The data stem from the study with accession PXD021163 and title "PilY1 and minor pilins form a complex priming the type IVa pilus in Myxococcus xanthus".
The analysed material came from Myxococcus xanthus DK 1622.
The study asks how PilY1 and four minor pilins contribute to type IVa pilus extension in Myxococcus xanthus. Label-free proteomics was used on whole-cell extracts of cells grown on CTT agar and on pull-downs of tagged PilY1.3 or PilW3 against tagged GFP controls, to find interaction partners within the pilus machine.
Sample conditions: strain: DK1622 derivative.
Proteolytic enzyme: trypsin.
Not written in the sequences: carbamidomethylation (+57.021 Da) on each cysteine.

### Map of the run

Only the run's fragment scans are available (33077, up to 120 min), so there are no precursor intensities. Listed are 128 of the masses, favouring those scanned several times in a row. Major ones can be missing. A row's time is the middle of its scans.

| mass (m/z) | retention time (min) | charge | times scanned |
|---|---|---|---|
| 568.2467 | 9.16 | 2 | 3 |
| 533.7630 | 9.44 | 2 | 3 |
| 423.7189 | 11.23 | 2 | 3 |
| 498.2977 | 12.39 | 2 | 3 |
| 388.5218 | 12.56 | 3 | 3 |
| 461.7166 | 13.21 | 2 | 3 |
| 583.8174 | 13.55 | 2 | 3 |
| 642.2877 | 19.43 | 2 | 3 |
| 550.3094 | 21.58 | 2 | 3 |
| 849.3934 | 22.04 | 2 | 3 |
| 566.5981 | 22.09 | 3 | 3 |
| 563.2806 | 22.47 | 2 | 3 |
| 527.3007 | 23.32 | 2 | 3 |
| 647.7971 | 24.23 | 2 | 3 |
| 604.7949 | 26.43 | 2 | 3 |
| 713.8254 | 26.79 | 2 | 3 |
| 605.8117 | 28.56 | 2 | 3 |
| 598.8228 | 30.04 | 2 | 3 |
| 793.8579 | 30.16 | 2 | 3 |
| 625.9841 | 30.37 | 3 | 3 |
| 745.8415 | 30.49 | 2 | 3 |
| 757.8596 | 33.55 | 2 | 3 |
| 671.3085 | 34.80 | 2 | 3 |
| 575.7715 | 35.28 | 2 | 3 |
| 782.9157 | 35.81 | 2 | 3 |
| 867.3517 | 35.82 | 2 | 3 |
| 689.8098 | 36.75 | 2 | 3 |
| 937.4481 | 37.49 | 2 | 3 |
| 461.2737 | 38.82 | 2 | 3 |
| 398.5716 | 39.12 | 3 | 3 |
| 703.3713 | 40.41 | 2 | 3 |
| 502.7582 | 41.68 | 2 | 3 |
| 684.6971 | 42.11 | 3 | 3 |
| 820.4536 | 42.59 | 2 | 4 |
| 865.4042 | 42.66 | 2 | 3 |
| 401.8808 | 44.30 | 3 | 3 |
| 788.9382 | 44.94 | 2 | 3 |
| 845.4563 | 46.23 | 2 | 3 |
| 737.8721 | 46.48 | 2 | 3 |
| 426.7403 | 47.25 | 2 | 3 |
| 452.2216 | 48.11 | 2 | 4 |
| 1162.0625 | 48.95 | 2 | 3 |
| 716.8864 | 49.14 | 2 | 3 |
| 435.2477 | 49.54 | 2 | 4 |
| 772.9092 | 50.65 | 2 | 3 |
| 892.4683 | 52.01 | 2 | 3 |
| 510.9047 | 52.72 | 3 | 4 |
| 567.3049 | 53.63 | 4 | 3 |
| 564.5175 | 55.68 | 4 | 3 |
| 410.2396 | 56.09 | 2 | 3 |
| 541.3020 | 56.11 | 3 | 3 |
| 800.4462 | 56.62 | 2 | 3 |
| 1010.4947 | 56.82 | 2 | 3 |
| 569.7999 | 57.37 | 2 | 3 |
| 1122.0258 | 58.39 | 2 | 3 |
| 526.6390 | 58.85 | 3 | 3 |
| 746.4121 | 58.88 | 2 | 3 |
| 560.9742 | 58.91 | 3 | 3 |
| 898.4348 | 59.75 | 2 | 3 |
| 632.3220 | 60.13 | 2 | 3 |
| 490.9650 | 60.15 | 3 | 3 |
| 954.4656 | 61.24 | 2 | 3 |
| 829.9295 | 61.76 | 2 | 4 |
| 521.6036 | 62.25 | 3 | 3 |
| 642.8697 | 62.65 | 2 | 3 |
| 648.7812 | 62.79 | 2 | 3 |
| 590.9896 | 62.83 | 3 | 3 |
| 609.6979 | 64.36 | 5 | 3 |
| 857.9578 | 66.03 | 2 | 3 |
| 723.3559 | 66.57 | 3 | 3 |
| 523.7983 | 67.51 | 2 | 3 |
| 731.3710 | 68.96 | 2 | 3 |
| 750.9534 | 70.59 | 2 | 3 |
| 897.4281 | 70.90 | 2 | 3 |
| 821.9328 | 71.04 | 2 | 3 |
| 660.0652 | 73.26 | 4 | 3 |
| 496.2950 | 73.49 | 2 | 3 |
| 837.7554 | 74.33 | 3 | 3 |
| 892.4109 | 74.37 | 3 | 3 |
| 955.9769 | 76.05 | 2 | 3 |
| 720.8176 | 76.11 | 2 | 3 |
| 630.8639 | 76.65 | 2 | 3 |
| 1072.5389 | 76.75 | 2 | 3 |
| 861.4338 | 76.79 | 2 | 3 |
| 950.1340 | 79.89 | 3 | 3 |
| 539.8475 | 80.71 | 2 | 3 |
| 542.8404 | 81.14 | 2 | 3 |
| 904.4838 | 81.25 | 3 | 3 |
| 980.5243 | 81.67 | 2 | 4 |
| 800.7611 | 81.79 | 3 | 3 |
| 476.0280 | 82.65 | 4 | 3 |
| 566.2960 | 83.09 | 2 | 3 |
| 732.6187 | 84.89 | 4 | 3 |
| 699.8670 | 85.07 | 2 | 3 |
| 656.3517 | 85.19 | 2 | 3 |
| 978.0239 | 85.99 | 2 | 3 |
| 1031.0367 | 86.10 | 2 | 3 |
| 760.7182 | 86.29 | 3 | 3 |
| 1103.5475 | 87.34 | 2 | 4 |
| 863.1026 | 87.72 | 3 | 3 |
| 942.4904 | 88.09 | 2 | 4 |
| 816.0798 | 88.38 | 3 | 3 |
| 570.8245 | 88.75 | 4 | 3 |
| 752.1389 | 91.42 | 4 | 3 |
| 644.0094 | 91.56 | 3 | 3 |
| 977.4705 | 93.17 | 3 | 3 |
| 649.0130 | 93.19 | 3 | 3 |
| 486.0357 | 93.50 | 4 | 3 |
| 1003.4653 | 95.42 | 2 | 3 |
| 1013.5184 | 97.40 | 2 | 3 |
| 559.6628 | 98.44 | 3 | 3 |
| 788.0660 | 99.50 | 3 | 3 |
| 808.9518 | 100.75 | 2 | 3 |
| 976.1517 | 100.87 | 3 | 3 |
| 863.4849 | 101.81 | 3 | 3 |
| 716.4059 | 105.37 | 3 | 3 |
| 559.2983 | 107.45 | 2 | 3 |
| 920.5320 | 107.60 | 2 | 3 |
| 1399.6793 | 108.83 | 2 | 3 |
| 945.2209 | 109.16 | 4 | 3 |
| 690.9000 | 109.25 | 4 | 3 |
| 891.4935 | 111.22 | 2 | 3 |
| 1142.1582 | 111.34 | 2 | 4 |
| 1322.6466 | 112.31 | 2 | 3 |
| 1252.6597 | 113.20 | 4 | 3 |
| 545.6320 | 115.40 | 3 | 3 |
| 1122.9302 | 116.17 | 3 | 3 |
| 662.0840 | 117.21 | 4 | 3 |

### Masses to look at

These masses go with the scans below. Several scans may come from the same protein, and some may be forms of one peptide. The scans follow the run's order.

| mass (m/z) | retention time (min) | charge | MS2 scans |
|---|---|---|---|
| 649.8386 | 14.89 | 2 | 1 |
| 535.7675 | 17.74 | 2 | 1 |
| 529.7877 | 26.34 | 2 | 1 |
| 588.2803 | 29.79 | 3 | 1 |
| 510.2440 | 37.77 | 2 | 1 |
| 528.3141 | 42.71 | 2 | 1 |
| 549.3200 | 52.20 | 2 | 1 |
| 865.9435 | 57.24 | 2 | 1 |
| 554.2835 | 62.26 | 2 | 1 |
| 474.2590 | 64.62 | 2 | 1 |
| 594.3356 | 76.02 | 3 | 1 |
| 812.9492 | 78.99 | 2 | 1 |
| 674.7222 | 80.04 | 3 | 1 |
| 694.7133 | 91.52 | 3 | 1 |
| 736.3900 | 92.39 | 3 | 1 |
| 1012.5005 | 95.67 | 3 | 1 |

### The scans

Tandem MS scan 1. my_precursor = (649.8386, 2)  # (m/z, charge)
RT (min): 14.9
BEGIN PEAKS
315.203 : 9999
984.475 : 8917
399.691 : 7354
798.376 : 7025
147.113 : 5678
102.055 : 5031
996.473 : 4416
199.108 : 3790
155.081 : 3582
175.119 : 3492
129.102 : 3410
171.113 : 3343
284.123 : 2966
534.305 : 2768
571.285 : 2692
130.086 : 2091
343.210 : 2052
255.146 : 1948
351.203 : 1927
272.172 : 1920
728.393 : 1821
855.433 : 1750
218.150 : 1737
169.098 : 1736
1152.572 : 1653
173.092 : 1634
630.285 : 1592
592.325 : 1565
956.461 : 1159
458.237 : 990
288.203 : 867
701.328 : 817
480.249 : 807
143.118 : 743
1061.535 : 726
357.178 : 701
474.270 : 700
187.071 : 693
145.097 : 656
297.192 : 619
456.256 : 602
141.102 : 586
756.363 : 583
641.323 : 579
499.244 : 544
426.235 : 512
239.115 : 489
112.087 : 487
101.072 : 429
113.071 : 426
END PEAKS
Suggested sequence: DALRDGQVEPAK [firm, 99%]
From: Polyketide synthase type I (MXAN_4298, Q1D4F0)
Matched peaks: 101.072 -> Imm-Q, 102.055 -> Imm-E, 112.087 -> Imm-R-NH3, 129.102 -> y1-H2O, 130.086 -> y1-NH3, 147.113 -> y1, 187.071 -> b2, 218.150 -> y2, 297.192 -> y3-H2O, 315.203 -> y3, 357.178 -> int QVE, 426.235 -> y4-H2O, 456.256 -> b4, 571.285 -> b5, 592.325 -> y11 2+, 641.323 -> precursor-NH3 2+, 728.393 -> y7, 756.363 -> b7, 855.433 -> b8, 984.475 -> b9, 1152.572 -> b11

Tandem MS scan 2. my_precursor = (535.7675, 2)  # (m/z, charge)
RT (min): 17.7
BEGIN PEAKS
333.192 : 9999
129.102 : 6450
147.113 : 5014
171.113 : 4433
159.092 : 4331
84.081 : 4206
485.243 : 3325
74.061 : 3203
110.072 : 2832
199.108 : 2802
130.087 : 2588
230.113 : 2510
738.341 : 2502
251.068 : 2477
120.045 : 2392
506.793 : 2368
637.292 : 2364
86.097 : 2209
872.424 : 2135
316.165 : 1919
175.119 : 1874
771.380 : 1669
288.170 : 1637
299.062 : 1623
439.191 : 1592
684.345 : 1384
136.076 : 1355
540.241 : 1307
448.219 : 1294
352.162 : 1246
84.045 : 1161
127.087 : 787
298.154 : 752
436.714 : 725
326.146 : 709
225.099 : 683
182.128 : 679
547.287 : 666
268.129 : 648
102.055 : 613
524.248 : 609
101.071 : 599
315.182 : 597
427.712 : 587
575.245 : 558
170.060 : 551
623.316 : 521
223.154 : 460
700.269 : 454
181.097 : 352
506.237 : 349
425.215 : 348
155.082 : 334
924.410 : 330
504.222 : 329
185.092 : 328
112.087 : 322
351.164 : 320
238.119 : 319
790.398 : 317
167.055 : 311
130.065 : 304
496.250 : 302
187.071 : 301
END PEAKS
Suggested sequence: TPTSHVDWK [firm, 99%]
From: Polyketide synthase type I (MXAN_4298, Q1D4F0)
Matched peaks: 74.061 -> a1, 84.081 -> Imm-K-NH3, 110.072 -> Imm-H, 129.102 -> y1-H2O, 130.087 -> y1-NH3, 147.113 -> y1, 159.092 -> Imm-W, 171.113 -> a2, 181.097 -> b2-H2O, 199.108 -> b2, 225.099 -> int SH, 315.182 -> y2-H2O, 316.165 -> y2-NH3, 326.146 -> int TSH, 333.192 -> y2, 352.162 -> int HVD, 425.215 -> int TSHV, 427.712 -> y7-H2O 2+, 436.714 -> y7 2+, 439.191 -> int SHVD, 448.219 -> y3, 485.243 -> y8 2+, 496.250 -> a5, 506.237 -> b5-H2O, 524.248 -> b5, 547.287 -> y4, 623.316 -> b6, 637.292 -> int PTSHVD, 684.345 -> y5, 738.341 -> b7, 771.380 -> y6, 872.424 -> y7

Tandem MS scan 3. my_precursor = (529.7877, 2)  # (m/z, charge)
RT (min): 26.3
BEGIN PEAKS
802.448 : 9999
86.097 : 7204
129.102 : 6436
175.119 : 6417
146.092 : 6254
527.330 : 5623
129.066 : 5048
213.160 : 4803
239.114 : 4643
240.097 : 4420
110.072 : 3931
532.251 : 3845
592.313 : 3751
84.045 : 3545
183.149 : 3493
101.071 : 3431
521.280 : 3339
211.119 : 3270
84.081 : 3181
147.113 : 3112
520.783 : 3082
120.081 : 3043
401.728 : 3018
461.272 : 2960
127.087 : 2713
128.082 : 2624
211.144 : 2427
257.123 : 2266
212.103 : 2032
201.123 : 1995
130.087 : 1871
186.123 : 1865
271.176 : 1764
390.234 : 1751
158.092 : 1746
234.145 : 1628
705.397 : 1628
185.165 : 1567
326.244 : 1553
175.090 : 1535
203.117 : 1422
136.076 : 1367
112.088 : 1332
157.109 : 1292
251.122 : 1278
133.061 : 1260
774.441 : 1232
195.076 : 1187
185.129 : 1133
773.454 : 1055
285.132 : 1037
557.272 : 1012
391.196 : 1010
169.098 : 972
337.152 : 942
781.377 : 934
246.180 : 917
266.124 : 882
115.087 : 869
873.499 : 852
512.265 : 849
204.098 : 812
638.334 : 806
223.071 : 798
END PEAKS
Suggested sequence: QQPLMAGSVK [firm, 99%]
From: Polyketide synthase type I (MXAN_4298, Q1D4F0)
Matched peaks: 84.045 -> Imm-Q-NH3, 84.081 -> Imm-K-NH3, 86.097 -> Imm-L/I, 101.071 -> a1, 129.102 -> y1-H2O, 130.087 -> y1-NH3, 147.113 -> y1, 239.114 -> b2-H2O, 240.097 -> b2-NH3, 246.180 -> y2, 257.123 -> b2, 337.152 -> b3-NH3, 390.234 -> y4, 401.728 -> y8 2+, 461.272 -> y5, 520.783 -> precursor-H2O 2+, 521.280 -> precursor-H2O 2+ isotope, 557.272 -> int PLMAGS, 592.313 -> y6, 705.397 -> y7, 802.448 -> y8

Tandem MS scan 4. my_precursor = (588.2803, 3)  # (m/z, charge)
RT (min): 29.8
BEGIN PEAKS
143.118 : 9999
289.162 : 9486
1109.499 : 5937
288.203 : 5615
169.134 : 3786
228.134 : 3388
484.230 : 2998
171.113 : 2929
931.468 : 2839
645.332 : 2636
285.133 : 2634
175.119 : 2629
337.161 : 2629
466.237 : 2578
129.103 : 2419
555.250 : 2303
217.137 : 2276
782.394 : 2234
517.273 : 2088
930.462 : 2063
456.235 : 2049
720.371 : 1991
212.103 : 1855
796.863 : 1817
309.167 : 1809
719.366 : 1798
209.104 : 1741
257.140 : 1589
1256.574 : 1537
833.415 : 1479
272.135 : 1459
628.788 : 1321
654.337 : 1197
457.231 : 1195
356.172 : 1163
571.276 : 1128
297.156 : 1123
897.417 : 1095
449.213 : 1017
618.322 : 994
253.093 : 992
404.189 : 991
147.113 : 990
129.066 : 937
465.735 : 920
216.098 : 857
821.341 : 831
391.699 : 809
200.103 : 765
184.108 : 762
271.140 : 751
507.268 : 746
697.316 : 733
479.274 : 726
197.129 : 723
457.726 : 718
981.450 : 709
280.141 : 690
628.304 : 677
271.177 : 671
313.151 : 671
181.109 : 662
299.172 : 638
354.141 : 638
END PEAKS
Suggested sequence: AVGAAHFPDDHQLDNR [firm, 99%]
From: Glycine oxidase ThiO (thiO, Q1D4L7)
Matched peaks: 129.066 -> int GA, 143.118 -> a2, 171.113 -> b2, 175.119 -> y1, 181.109 -> int AH-CO, 200.103 -> int GAA, 209.104 -> int AH, 228.134 -> b3, 253.093 -> int DH, 257.140 -> int HF-CO, 271.177 -> a4, 272.135 -> y2-NH3, 280.141 -> int AAH, 285.133 -> int HF, 289.162 -> y2, 299.172 -> b4, 337.161 -> int GAAH, 356.172 -> int AHF, 391.699 -> y6 2+, 404.189 -> y3, 449.213 -> y7 2+, 479.274 -> a6, 507.268 -> b6, 517.273 -> y4, 555.250 -> y9 2+, 628.304 -> y5-NH3, 628.788 -> y10 2+, 645.332 -> y5, 654.337 -> b7, 697.316 -> y11 2+, 782.394 -> y6, 796.863 -> y14 2+, 897.417 -> y7, 981.450 -> b10, 1109.499 -> y9, 1256.574 -> y10

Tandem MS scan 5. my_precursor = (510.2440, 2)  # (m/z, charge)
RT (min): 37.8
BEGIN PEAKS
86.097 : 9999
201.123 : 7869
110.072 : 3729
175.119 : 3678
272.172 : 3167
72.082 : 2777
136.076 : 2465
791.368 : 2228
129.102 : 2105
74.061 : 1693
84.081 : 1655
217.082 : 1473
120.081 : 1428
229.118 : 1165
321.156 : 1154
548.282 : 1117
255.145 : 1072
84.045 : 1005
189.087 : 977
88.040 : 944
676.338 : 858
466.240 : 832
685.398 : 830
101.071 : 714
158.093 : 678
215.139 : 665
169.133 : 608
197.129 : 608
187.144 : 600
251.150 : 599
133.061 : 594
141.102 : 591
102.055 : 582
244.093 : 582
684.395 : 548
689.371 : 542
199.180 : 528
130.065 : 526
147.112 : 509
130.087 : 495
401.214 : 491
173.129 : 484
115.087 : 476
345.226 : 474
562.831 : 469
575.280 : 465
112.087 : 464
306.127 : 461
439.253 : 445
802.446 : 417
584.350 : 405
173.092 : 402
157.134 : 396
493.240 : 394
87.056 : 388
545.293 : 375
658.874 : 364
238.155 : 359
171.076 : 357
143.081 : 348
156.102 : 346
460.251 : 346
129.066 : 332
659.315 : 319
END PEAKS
Suggested sequence: DIDQFEPR [firm, 99%]
From: Polyketide synthase type I (MXAN_4298, Q1D4F0)
Matched peaks: 84.045 -> Imm-E-H2O, 86.097 -> Imm-L/I, 88.040 -> a1, 101.071 -> Imm-Q, 102.055 -> Imm-E, 112.087 -> Imm-R-NH3, 120.081 -> Imm-F, 158.093 -> y1-NH3, 175.119 -> y1, 201.123 -> a2, 229.118 -> b2, 244.093 -> int DQ, 255.145 -> y2-NH3, 272.172 -> y2, 401.214 -> y3, 548.282 -> y4, 659.315 -> y5-NH3, 676.338 -> y5, 791.368 -> y6

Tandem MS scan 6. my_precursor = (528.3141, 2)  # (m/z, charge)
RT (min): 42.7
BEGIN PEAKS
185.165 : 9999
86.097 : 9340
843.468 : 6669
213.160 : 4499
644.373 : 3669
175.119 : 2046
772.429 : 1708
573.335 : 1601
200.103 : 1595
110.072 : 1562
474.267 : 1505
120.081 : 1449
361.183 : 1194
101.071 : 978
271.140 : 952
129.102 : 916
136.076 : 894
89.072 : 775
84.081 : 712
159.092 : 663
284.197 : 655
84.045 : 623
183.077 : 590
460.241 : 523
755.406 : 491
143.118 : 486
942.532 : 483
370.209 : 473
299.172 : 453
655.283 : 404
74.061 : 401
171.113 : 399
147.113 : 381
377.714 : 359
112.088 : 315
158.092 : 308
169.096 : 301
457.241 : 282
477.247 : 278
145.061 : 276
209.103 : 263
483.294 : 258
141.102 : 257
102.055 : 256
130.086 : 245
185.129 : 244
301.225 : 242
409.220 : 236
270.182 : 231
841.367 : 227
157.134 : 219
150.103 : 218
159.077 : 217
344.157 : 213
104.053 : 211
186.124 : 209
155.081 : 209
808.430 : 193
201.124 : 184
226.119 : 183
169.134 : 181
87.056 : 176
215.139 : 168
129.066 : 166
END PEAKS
Suggested sequence: LVAQAVLGER [firm, 99%]
From: Glycine oxidase ThiO (thiO, Q1D4L7)
Matched peaks: 84.045 -> Imm-E-H2O, 86.097 -> Imm-L/I, 101.071 -> Imm-Q, 102.055 -> Imm-E, 112.088 -> Imm-R-NH3, 143.118 -> int VA-CO, 158.092 -> y1-NH3, 171.113 -> int VA, 175.119 -> y1, 185.165 -> a2, 200.103 -> int AQ, 213.160 -> b2, 270.182 -> int VLG, 271.140 -> int AQA, 284.197 -> b3, 299.172 -> int VAQ, 344.157 -> y3-NH3, 361.183 -> y3, 370.209 -> int VAQA, 377.714 -> y7-H2O 2+, 457.241 -> y4-NH3, 474.267 -> y4, 483.294 -> b5, 573.335 -> y5, 644.373 -> y6, 755.406 -> y7-NH3, 772.429 -> y7, 843.468 -> y8, 942.532 -> y9

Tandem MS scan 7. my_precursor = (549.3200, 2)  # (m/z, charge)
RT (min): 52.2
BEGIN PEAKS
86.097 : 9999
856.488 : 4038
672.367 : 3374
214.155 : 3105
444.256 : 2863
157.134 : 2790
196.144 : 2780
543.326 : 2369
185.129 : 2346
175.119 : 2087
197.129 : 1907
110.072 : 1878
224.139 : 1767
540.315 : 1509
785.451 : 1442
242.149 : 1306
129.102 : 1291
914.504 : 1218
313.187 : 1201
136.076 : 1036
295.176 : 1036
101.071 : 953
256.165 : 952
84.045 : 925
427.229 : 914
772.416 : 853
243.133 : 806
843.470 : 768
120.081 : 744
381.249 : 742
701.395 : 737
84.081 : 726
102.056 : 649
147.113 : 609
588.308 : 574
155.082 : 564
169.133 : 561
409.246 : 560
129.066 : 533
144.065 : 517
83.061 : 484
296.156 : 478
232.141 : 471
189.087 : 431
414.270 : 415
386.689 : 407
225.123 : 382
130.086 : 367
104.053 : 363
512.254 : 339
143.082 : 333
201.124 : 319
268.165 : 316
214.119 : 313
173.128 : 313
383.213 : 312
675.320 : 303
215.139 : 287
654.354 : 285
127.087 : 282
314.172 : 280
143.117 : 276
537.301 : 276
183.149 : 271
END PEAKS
Suggested sequence: QLAIEVPTAR [firm, 99%]
From: Polyketide synthase type I (MXAN_4298, Q1D4F0)
Matched peaks: 84.045 -> Imm-E-H2O, 86.097 -> Imm-L/I, 101.071 -> a1, 102.056 -> Imm-E, 157.134 -> int LA-CO, 169.133 -> int VP-CO, 175.119 -> y1, 185.129 -> int LA, 197.129 -> int VP, 214.155 -> a2, 215.139 -> int IE-CO, 224.139 -> b2-H2O, 225.123 -> b2-NH3, 242.149 -> b2, 243.133 -> int IE, 295.176 -> b3-H2O, 313.187 -> b3, 314.172 -> int AIE, 409.246 -> b4-NH3, 427.229 -> y4-NH3, 444.256 -> y4, 537.301 -> b5-H2O, 540.315 -> precursor-H2O 2+, 543.326 -> y5, 654.354 -> y6-H2O, 672.367 -> y6, 785.451 -> y7, 856.488 -> y8

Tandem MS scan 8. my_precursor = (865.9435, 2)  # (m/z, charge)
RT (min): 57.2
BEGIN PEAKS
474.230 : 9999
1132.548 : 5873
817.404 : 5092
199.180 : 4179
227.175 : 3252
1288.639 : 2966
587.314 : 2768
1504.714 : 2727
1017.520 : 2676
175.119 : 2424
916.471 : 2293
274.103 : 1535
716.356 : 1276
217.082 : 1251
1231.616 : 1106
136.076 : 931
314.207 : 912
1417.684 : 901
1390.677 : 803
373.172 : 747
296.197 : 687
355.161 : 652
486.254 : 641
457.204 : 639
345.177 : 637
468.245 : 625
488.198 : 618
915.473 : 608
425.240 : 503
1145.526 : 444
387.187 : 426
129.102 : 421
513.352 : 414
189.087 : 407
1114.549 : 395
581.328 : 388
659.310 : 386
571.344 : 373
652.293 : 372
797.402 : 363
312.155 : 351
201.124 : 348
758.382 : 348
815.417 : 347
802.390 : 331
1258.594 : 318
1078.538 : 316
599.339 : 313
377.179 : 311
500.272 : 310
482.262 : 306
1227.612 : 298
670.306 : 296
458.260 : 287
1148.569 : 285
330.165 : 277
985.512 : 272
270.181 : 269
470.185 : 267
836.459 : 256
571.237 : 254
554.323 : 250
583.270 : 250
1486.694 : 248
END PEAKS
Suggested sequence: LLSEGVDTVTEIPSDR [firm, 99%]
From: Polyketide synthase type I (MXAN_4298, Q1D4F0)
Matched peaks: 175.119 -> y1, 189.087 -> int SE-CO, 199.180 -> a2, 201.124 -> int LS, 217.082 -> int SE, 227.175 -> b2, 274.103 -> int SEG, 296.197 -> b3-H2O, 312.155 -> int LSE-H2O, 314.207 -> b3, 330.165 -> int LSE, 373.172 -> int SEGV, 377.179 -> y3, 387.187 -> int LSEG, 425.240 -> b4-H2O, 457.204 -> y4-NH3, 474.230 -> y4, 482.262 -> b5-H2O, 500.272 -> b5, 571.344 -> a6, 581.328 -> b6-H2O, 587.314 -> y5, 599.339 -> b6, 716.356 -> y6, 797.402 -> b8-H2O, 815.417 -> b8, 817.404 -> y7, 916.471 -> y8, 1017.520 -> y9, 1132.548 -> y10, 1231.616 -> y11, 1288.639 -> y12, 1417.684 -> y13, 1486.694 -> y14-H2O, 1504.714 -> y14

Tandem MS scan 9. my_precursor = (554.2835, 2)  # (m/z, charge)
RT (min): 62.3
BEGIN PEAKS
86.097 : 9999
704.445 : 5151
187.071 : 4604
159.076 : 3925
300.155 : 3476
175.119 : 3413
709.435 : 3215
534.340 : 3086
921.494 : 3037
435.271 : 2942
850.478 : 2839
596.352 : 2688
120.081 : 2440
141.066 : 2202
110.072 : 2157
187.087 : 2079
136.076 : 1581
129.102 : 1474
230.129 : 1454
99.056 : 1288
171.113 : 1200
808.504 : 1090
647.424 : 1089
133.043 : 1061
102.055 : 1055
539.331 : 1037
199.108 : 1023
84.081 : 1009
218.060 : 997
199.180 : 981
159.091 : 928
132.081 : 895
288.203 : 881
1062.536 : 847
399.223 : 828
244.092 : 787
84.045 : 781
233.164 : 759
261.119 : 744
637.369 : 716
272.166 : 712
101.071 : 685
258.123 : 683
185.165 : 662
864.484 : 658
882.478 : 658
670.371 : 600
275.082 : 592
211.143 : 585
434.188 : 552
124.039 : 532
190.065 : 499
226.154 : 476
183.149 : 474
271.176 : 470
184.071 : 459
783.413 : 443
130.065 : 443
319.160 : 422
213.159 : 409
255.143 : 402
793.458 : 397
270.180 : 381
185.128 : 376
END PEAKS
Suggested sequence: GEGCGLVFLR [firm, 99%]
From: Polyketide synthase type I (MXAN_4298, Q1D4F0)
Matched peaks: 84.045 -> Imm-E-H2O, 86.097 -> Imm-L/I, 102.055 -> Imm-E, 120.081 -> Imm-F, 133.043 -> Imm-C(cam), 159.076 -> a2, 171.113 -> int GL, 175.119 -> y1, 185.165 -> int LV-CO, 187.071 -> b2, 190.065 -> int GC-CO, 213.159 -> int LV, 218.060 -> int GC, 244.092 -> b3, 270.180 -> int GLV, 271.176 -> y2-NH3, 275.082 -> int GCG, 288.203 -> y2, 435.271 -> y3, 534.340 -> y4, 647.424 -> y5, 704.445 -> y6, 864.484 -> y7, 921.494 -> y8
Probable second peptide in the scan: DALVIGPGIPR (2+), giving 300.155 -> b3, 399.223 -> b4, 539.331 -> y5, 596.352 -> y6, 709.435 -> y7, 808.504 -> y8

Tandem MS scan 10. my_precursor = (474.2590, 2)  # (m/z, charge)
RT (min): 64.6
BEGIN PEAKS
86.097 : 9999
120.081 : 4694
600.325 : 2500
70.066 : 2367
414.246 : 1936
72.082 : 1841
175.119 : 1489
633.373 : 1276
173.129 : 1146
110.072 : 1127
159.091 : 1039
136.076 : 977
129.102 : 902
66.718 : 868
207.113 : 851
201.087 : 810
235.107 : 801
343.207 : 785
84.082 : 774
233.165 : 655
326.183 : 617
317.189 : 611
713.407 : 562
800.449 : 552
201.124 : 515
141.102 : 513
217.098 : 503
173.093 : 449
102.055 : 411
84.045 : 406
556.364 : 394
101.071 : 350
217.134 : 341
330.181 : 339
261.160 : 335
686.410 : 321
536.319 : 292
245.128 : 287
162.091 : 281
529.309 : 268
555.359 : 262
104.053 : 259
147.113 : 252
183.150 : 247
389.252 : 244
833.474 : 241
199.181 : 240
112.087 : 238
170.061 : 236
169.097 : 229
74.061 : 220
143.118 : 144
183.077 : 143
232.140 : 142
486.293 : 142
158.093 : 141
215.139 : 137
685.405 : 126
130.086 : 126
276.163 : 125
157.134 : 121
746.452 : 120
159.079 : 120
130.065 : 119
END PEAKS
Suggested sequence: FSLWAPAR [firm, 99%]
From: Lipoprotein (MXAN_5587, Q1D0U7)
Matched peaks: 70.066 -> Imm-P, 86.097 -> Imm-L/I, 112.087 -> Imm-R-NH3, 120.081 -> Imm-F, 141.102 -> int AP-CO, 158.093 -> y1-NH3, 159.091 -> Imm-W, 169.097 -> int AP, 173.129 -> int SL-CO, 175.119 -> y1, 201.124 -> int SL, 207.113 -> a2, 217.098 -> b2-H2O, 235.107 -> b2, 326.183 -> y3-NH3, 330.181 -> b3-H2O, 343.207 -> y3, 414.246 -> y4, 600.325 -> y5, 713.407 -> y6

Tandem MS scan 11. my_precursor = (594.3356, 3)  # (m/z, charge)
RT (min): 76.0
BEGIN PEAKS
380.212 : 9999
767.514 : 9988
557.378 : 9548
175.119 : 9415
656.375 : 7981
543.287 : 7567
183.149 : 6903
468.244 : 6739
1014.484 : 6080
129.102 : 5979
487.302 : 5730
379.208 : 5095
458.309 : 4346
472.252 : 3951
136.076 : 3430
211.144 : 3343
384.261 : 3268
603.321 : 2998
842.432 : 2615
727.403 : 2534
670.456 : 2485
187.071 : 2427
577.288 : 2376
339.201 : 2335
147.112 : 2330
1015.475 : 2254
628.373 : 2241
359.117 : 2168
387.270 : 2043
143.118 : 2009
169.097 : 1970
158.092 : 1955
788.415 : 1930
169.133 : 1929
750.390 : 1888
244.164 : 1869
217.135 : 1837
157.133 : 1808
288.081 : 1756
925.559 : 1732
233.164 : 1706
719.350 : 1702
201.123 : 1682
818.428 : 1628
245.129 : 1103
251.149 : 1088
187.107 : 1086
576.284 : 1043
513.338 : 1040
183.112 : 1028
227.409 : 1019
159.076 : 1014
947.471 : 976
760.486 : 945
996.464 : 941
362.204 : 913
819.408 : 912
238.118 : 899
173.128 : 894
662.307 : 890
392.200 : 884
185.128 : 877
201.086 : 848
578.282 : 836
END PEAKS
Suggested sequence: RLSDAIADGDPIVAVIR [firm, 99%]
From: Polyketide synthase type I (MXAN_4298, Q1D4F0)
Matched peaks: 157.133 -> int AI-CO, 158.092 -> y1-NH3, 159.076 -> int DA-CO, 173.128 -> int LS-CO, 175.119 -> y1, 183.112 -> int LS-H2O, 183.149 -> int PI-CO, 185.128 -> int AI, 187.071 -> int DA, 201.123 -> int LS, 211.144 -> int PI, 288.081 -> int DGD, 359.117 -> int ADGD, 384.261 -> y7 2+, 387.270 -> y3, 458.309 -> y4, 472.252 -> b4, 543.287 -> b5, 557.378 -> y5, 628.373 -> a6, 656.375 -> b6, 670.456 -> y6, 727.403 -> b7, 767.514 -> y7, 842.432 -> b8, 996.464 -> b10-H2O, 1014.484 -> b10

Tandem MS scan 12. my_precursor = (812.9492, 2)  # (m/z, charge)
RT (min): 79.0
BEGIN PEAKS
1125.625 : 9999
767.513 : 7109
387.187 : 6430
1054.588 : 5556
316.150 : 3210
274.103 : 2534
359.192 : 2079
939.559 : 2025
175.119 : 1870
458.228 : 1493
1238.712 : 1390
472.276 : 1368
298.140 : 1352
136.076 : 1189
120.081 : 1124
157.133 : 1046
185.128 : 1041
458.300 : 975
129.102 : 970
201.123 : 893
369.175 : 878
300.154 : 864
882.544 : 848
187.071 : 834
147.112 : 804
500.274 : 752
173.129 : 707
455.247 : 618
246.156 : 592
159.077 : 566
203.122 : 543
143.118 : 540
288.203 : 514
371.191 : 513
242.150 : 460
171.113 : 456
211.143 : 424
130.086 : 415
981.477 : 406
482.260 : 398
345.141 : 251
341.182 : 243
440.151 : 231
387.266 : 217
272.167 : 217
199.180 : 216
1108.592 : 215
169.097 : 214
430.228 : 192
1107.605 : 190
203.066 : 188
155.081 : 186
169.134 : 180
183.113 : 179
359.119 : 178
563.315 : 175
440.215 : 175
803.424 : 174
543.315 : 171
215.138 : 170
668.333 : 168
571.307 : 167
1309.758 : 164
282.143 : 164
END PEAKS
Against scan 11, this peptide measures about 156.10 Da lighter. The peaks in common include scan 11's y1, y3 and y7. Shifted by that mass: that scan's b4 to 316.150 (b3 here), b5 to 387.187 (b4 here), b6 to 500.274 (b5 here), b7 to 571.307 (b6 here).
Suggested sequence: LSDAIADGDPIVAVIR [firm, 99%]
From: Polyketide synthase type I (MXAN_4298, Q1D4F0)
Matched peaks: 143.118 -> int VA-CO, 157.133 -> int AI-CO, 159.077 -> int DA-CO, 171.113 -> int VA, 173.129 -> a2, 175.119 -> y1, 183.113 -> b2-H2O, 185.128 -> int AI, 187.071 -> int DA, 201.123 -> b2, 203.066 -> int SD, 211.143 -> int PI, 274.103 -> int SDA, 288.203 -> y2, 298.140 -> b3-H2O, 300.154 -> int DAI, 316.150 -> b3, 359.119 -> int ADGD, 359.192 -> a4, 369.175 -> b4-H2O, 371.191 -> int DAIA, 387.187 -> b4, 387.266 -> y3, 472.276 -> a5, 482.260 -> b5-H2O, 500.274 -> b5, 543.315 -> a6, 563.315 -> y11 2+, 571.307 -> b6, 668.333 -> b7-H2O, 767.513 -> y7, 882.544 -> y8, 939.559 -> y9, 1054.588 -> y10, 1107.605 -> y11-H2O, 1108.592 -> y11-NH3, 1125.625 -> y11, 1238.712 -> y12, 1309.758 -> y13

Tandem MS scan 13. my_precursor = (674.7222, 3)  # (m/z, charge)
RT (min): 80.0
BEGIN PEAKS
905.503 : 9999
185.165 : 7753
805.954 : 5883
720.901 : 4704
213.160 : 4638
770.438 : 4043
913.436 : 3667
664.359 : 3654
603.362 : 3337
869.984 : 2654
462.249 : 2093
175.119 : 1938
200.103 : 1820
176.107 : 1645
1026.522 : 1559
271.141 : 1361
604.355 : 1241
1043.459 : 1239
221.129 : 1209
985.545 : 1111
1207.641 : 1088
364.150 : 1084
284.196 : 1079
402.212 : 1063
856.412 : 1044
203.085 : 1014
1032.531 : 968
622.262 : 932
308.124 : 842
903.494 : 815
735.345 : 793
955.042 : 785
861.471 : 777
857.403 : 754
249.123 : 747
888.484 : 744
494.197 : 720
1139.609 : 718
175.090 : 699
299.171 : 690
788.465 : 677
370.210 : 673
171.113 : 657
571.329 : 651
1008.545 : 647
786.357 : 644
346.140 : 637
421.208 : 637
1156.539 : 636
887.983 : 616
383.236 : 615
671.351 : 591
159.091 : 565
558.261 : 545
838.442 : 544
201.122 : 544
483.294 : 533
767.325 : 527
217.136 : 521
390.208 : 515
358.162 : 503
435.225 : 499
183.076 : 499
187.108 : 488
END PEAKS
Against scan 6, the neutral mass is about 966.53 Da heavier. Shared peaks include scan 6's b2, b3, b5 and y1.
Suggested sequence: LVAQAVLGERPAVDLAPFR [firm, 99%]
From: Glycine oxidase ThiO (thiO, Q1D4L7)
Matched peaks: 171.113 -> int VA, 175.119 -> y1, 185.165 -> a2, 200.103 -> int AQ, 213.160 -> b2, 271.141 -> int AQA, 284.196 -> b3, 299.171 -> int VAQ, 370.210 -> int VAQA, 402.212 -> y3-NH3, 483.294 -> b5, 571.329 -> y10 2+, 603.362 -> y5, 664.359 -> y12 2+, 720.901 -> y13 2+, 770.438 -> y14 2+, 805.954 -> y15 2+, 861.471 -> y16-NH3 2+, 869.984 -> y16 2+, 888.484 -> y8, 905.503 -> y17 2+, 955.042 -> y18 2+, 985.545 -> y9
Probable second peptide in the scan: FTDVISGYLLGGAETDHVK (3+), giving 249.123 -> b2, 364.150 -> b3, 856.412 -> y8, 913.436 -> y9, 1026.522 -> y10, 1139.609 -> y11

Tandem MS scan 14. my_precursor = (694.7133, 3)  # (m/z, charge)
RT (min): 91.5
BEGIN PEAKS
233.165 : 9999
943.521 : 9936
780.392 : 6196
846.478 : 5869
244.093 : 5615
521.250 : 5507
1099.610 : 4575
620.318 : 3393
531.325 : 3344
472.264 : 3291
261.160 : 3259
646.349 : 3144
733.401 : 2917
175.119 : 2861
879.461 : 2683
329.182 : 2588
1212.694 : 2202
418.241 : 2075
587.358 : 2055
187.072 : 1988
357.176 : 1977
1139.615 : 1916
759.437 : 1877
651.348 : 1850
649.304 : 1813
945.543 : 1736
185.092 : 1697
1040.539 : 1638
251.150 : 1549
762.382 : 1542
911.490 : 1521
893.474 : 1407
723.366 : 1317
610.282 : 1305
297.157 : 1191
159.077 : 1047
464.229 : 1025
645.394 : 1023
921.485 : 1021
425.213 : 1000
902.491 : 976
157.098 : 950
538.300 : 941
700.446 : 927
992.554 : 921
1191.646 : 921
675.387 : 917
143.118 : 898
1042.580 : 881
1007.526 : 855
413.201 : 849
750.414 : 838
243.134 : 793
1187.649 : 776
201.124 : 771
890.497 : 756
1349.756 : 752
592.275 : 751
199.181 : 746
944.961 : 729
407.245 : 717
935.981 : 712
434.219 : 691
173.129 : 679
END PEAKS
Suggested sequence: FLETELHLGVPSLDLTAAR [firm, 99%]
From: Lipoprotein (MXAN_5587, Q1D0U7)
Matched peaks: 157.098 -> int GV, 173.129 -> int SL-CO, 175.119 -> y1, 185.092 -> int PS, 201.124 -> int SL, 233.165 -> a2, 243.134 -> int LE, 251.150 -> int LH, 261.160 -> b2, 413.201 -> int PSLD, 418.241 -> y4, 472.264 -> y9 2+, 531.325 -> y5, 646.349 -> y6, 675.387 -> y13 2+, 759.437 -> y7, 902.491 -> y17-H2O 2+, 911.490 -> y17 2+, 943.521 -> y9, 1040.539 -> b9, 1042.580 -> y10, 1099.610 -> y11, 1139.615 -> b10, 1212.694 -> y12, 1349.756 -> y13
Probable second peptide in the scan: AGLIHGLSVTGANIEESLFR (3+), giving 651.348 -> y5, 780.392 -> y6, 893.474 -> y7, 1191.646 -> b13

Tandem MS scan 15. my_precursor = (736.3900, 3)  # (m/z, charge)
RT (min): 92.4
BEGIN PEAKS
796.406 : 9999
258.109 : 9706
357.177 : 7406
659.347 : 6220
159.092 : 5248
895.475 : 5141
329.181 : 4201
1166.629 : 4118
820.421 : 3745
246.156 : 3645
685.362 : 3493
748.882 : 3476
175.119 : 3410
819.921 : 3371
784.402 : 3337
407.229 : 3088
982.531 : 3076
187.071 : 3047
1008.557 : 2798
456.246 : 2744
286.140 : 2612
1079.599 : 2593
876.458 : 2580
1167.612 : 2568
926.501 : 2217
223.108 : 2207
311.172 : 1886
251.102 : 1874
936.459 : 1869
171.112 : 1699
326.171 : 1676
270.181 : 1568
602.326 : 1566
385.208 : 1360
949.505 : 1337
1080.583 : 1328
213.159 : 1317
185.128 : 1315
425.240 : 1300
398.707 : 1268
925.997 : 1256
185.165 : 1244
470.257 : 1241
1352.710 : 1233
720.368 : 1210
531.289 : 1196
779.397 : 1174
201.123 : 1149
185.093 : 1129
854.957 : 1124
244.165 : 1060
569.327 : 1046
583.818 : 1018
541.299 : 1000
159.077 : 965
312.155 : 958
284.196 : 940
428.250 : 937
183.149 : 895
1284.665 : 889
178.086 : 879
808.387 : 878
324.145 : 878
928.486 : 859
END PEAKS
Suggested sequence: ADAVVLAAGSWSALVHGAGVEAR [firm, 99%]
From: Glycine oxidase ThiO (thiO, Q1D4L7)
Matched peaks: 159.077 -> a2, 159.092 -> Imm-W, 171.112 -> int AV, 175.119 -> y1, 185.128 -> int LA, 185.165 -> int VL-CO, 187.071 -> b2, 213.159 -> int VL, 246.156 -> y2, 258.109 -> b3, 270.181 -> int AVV, 284.196 -> int VLA, 286.140 -> int DAV, 329.181 -> a4, 357.177 -> b4, 385.208 -> int DAVV, 398.707 -> y8 2+, 428.250 -> a5, 456.246 -> b5, 531.289 -> y5, 569.327 -> b6, 583.818 -> y12 2+, 602.326 -> y6, 659.347 -> y7, 720.368 -> y14 2+, 748.882 -> y15 2+, 784.402 -> y16 2+, 796.406 -> y8, 819.921 -> y17 2+, 820.421 -> y17 2+ isotope, 876.458 -> y18 2+, 895.475 -> y9, 925.997 -> y19 2+, 926.501 -> y19 2+ isotope, 1008.557 -> y10, 1079.599 -> y11, 1166.629 -> y12, 1352.710 -> y13

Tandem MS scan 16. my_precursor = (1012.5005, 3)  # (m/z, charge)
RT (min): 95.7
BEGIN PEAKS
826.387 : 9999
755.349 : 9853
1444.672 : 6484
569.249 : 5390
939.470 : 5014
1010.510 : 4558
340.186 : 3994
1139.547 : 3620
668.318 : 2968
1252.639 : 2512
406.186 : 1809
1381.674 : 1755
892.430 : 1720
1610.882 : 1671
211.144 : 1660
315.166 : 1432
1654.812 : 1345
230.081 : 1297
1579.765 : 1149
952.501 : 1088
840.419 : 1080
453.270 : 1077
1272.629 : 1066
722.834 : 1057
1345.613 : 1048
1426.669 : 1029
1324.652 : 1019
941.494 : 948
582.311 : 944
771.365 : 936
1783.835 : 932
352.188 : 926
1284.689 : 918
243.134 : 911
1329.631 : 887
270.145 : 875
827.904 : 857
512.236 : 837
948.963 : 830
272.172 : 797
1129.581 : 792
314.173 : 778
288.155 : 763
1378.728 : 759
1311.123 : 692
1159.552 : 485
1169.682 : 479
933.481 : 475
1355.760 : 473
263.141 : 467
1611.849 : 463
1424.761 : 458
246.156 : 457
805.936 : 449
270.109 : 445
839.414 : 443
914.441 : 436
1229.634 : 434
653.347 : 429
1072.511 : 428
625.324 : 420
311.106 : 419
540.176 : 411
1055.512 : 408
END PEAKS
Suggested sequence: VGYVEAHGTGTSLGDPIELEALASVYCAR [firm, 99%]
From: Polyketide synthase type I (MXAN_4298, Q1D4F0)
Matched peaks: 211.144 -> int PI, 243.134 -> int IE, 246.156 -> y2, 263.141 -> int YV, 270.109 -> int GDP, 314.173 -> int LEA, 340.186 -> int PIE, 406.186 -> y3, 453.270 -> int PIEL, 569.249 -> y4, 582.311 -> int PIELE, 653.347 -> int PIELEA, 668.318 -> y5, 722.834 -> b15 2+, 755.349 -> y6, 771.365 -> b16 2+, 826.387 -> y7, 827.904 -> b17 2+, 892.430 -> b18 2+, 914.441 -> b9, 939.470 -> y8, 948.963 -> b19 2+, 1010.510 -> y9, 1072.511 -> b11, 1139.547 -> y10, 1159.552 -> b12, 1252.639 -> y11, 1272.629 -> b13, 1329.631 -> b14, 1381.674 -> y12, 1426.669 -> b15-H2O, 1444.672 -> b15, 1654.812 -> b17, 1783.835 -> b18

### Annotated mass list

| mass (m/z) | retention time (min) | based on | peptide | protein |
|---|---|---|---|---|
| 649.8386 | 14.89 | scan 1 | DALRDGQVEPAK | Polyketide synthase type I (Q1D4F0) |
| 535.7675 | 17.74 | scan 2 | TPTSHVDWK | Polyketide synthase type I (Q1D4F0) |
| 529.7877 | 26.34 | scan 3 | QQPLMAGSVK | Polyketide synthase type I (Q1D4F0) |
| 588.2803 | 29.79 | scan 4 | AVGAAHFPDDHQLDNR | thiO |
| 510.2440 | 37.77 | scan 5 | DIDQFEPR | Polyketide synthase type I (Q1D4F0) |
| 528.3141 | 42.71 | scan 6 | LVAQAVLGER | thiO |
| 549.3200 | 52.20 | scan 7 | QLAIEVPTAR | Polyketide synthase type I (Q1D4F0) |
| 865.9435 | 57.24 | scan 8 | LLSEGVDTVTEIPSDR | Polyketide synthase type I (Q1D4F0) |
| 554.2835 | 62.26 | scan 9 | GEGCGLVFLR | Polyketide synthase type I (Q1D4F0) |
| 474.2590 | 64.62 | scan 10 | FSLWAPAR | Lipoprotein (Q1D0U7) |
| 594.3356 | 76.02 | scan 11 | RLSDAIADGDPIVAVIR | Polyketide synthase type I (Q1D4F0) |
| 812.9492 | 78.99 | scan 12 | LSDAIADGDPIVAVIR | Polyketide synthase type I (Q1D4F0) |
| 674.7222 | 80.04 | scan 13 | LVAQAVLGERPAVDLAPFR | thiO |
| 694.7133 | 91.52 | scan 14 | FLETELHLGVPSLDLTAAR | Lipoprotein (Q1D0U7) |
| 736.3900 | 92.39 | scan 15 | ADAVVLAAGSWSALVHGAGVEAR | thiO |
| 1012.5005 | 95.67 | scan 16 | VGYVEAHGTGTSLGDPIELEALASVYCAR | Polyketide synthase type I (Q1D4F0) |

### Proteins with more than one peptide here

- Scans 1, 2, 3, 5, 7, 8, 9, 11, 12 and 16: 10 peptides of Polyketide synthase type I (MXAN_4298, Q1D4F0). These scans cover residues 61-76, 103-110, 272-298, 325-365, 369-378 and 413-431 of its 1853 residues.
- Scans 4, 6, 13 and 15: 4 peptides of Glycine oxidase ThiO (thiO, Q1D4L7). These scans cover residues 140-155, 199-221 and 344-362 of its 372 residues.
- Scans 10 and 14: 2 peptides of Lipoprotein (MXAN_5587, Q1D0U7). These scans cover residues 181-199 and 385-392 of its 403 residues.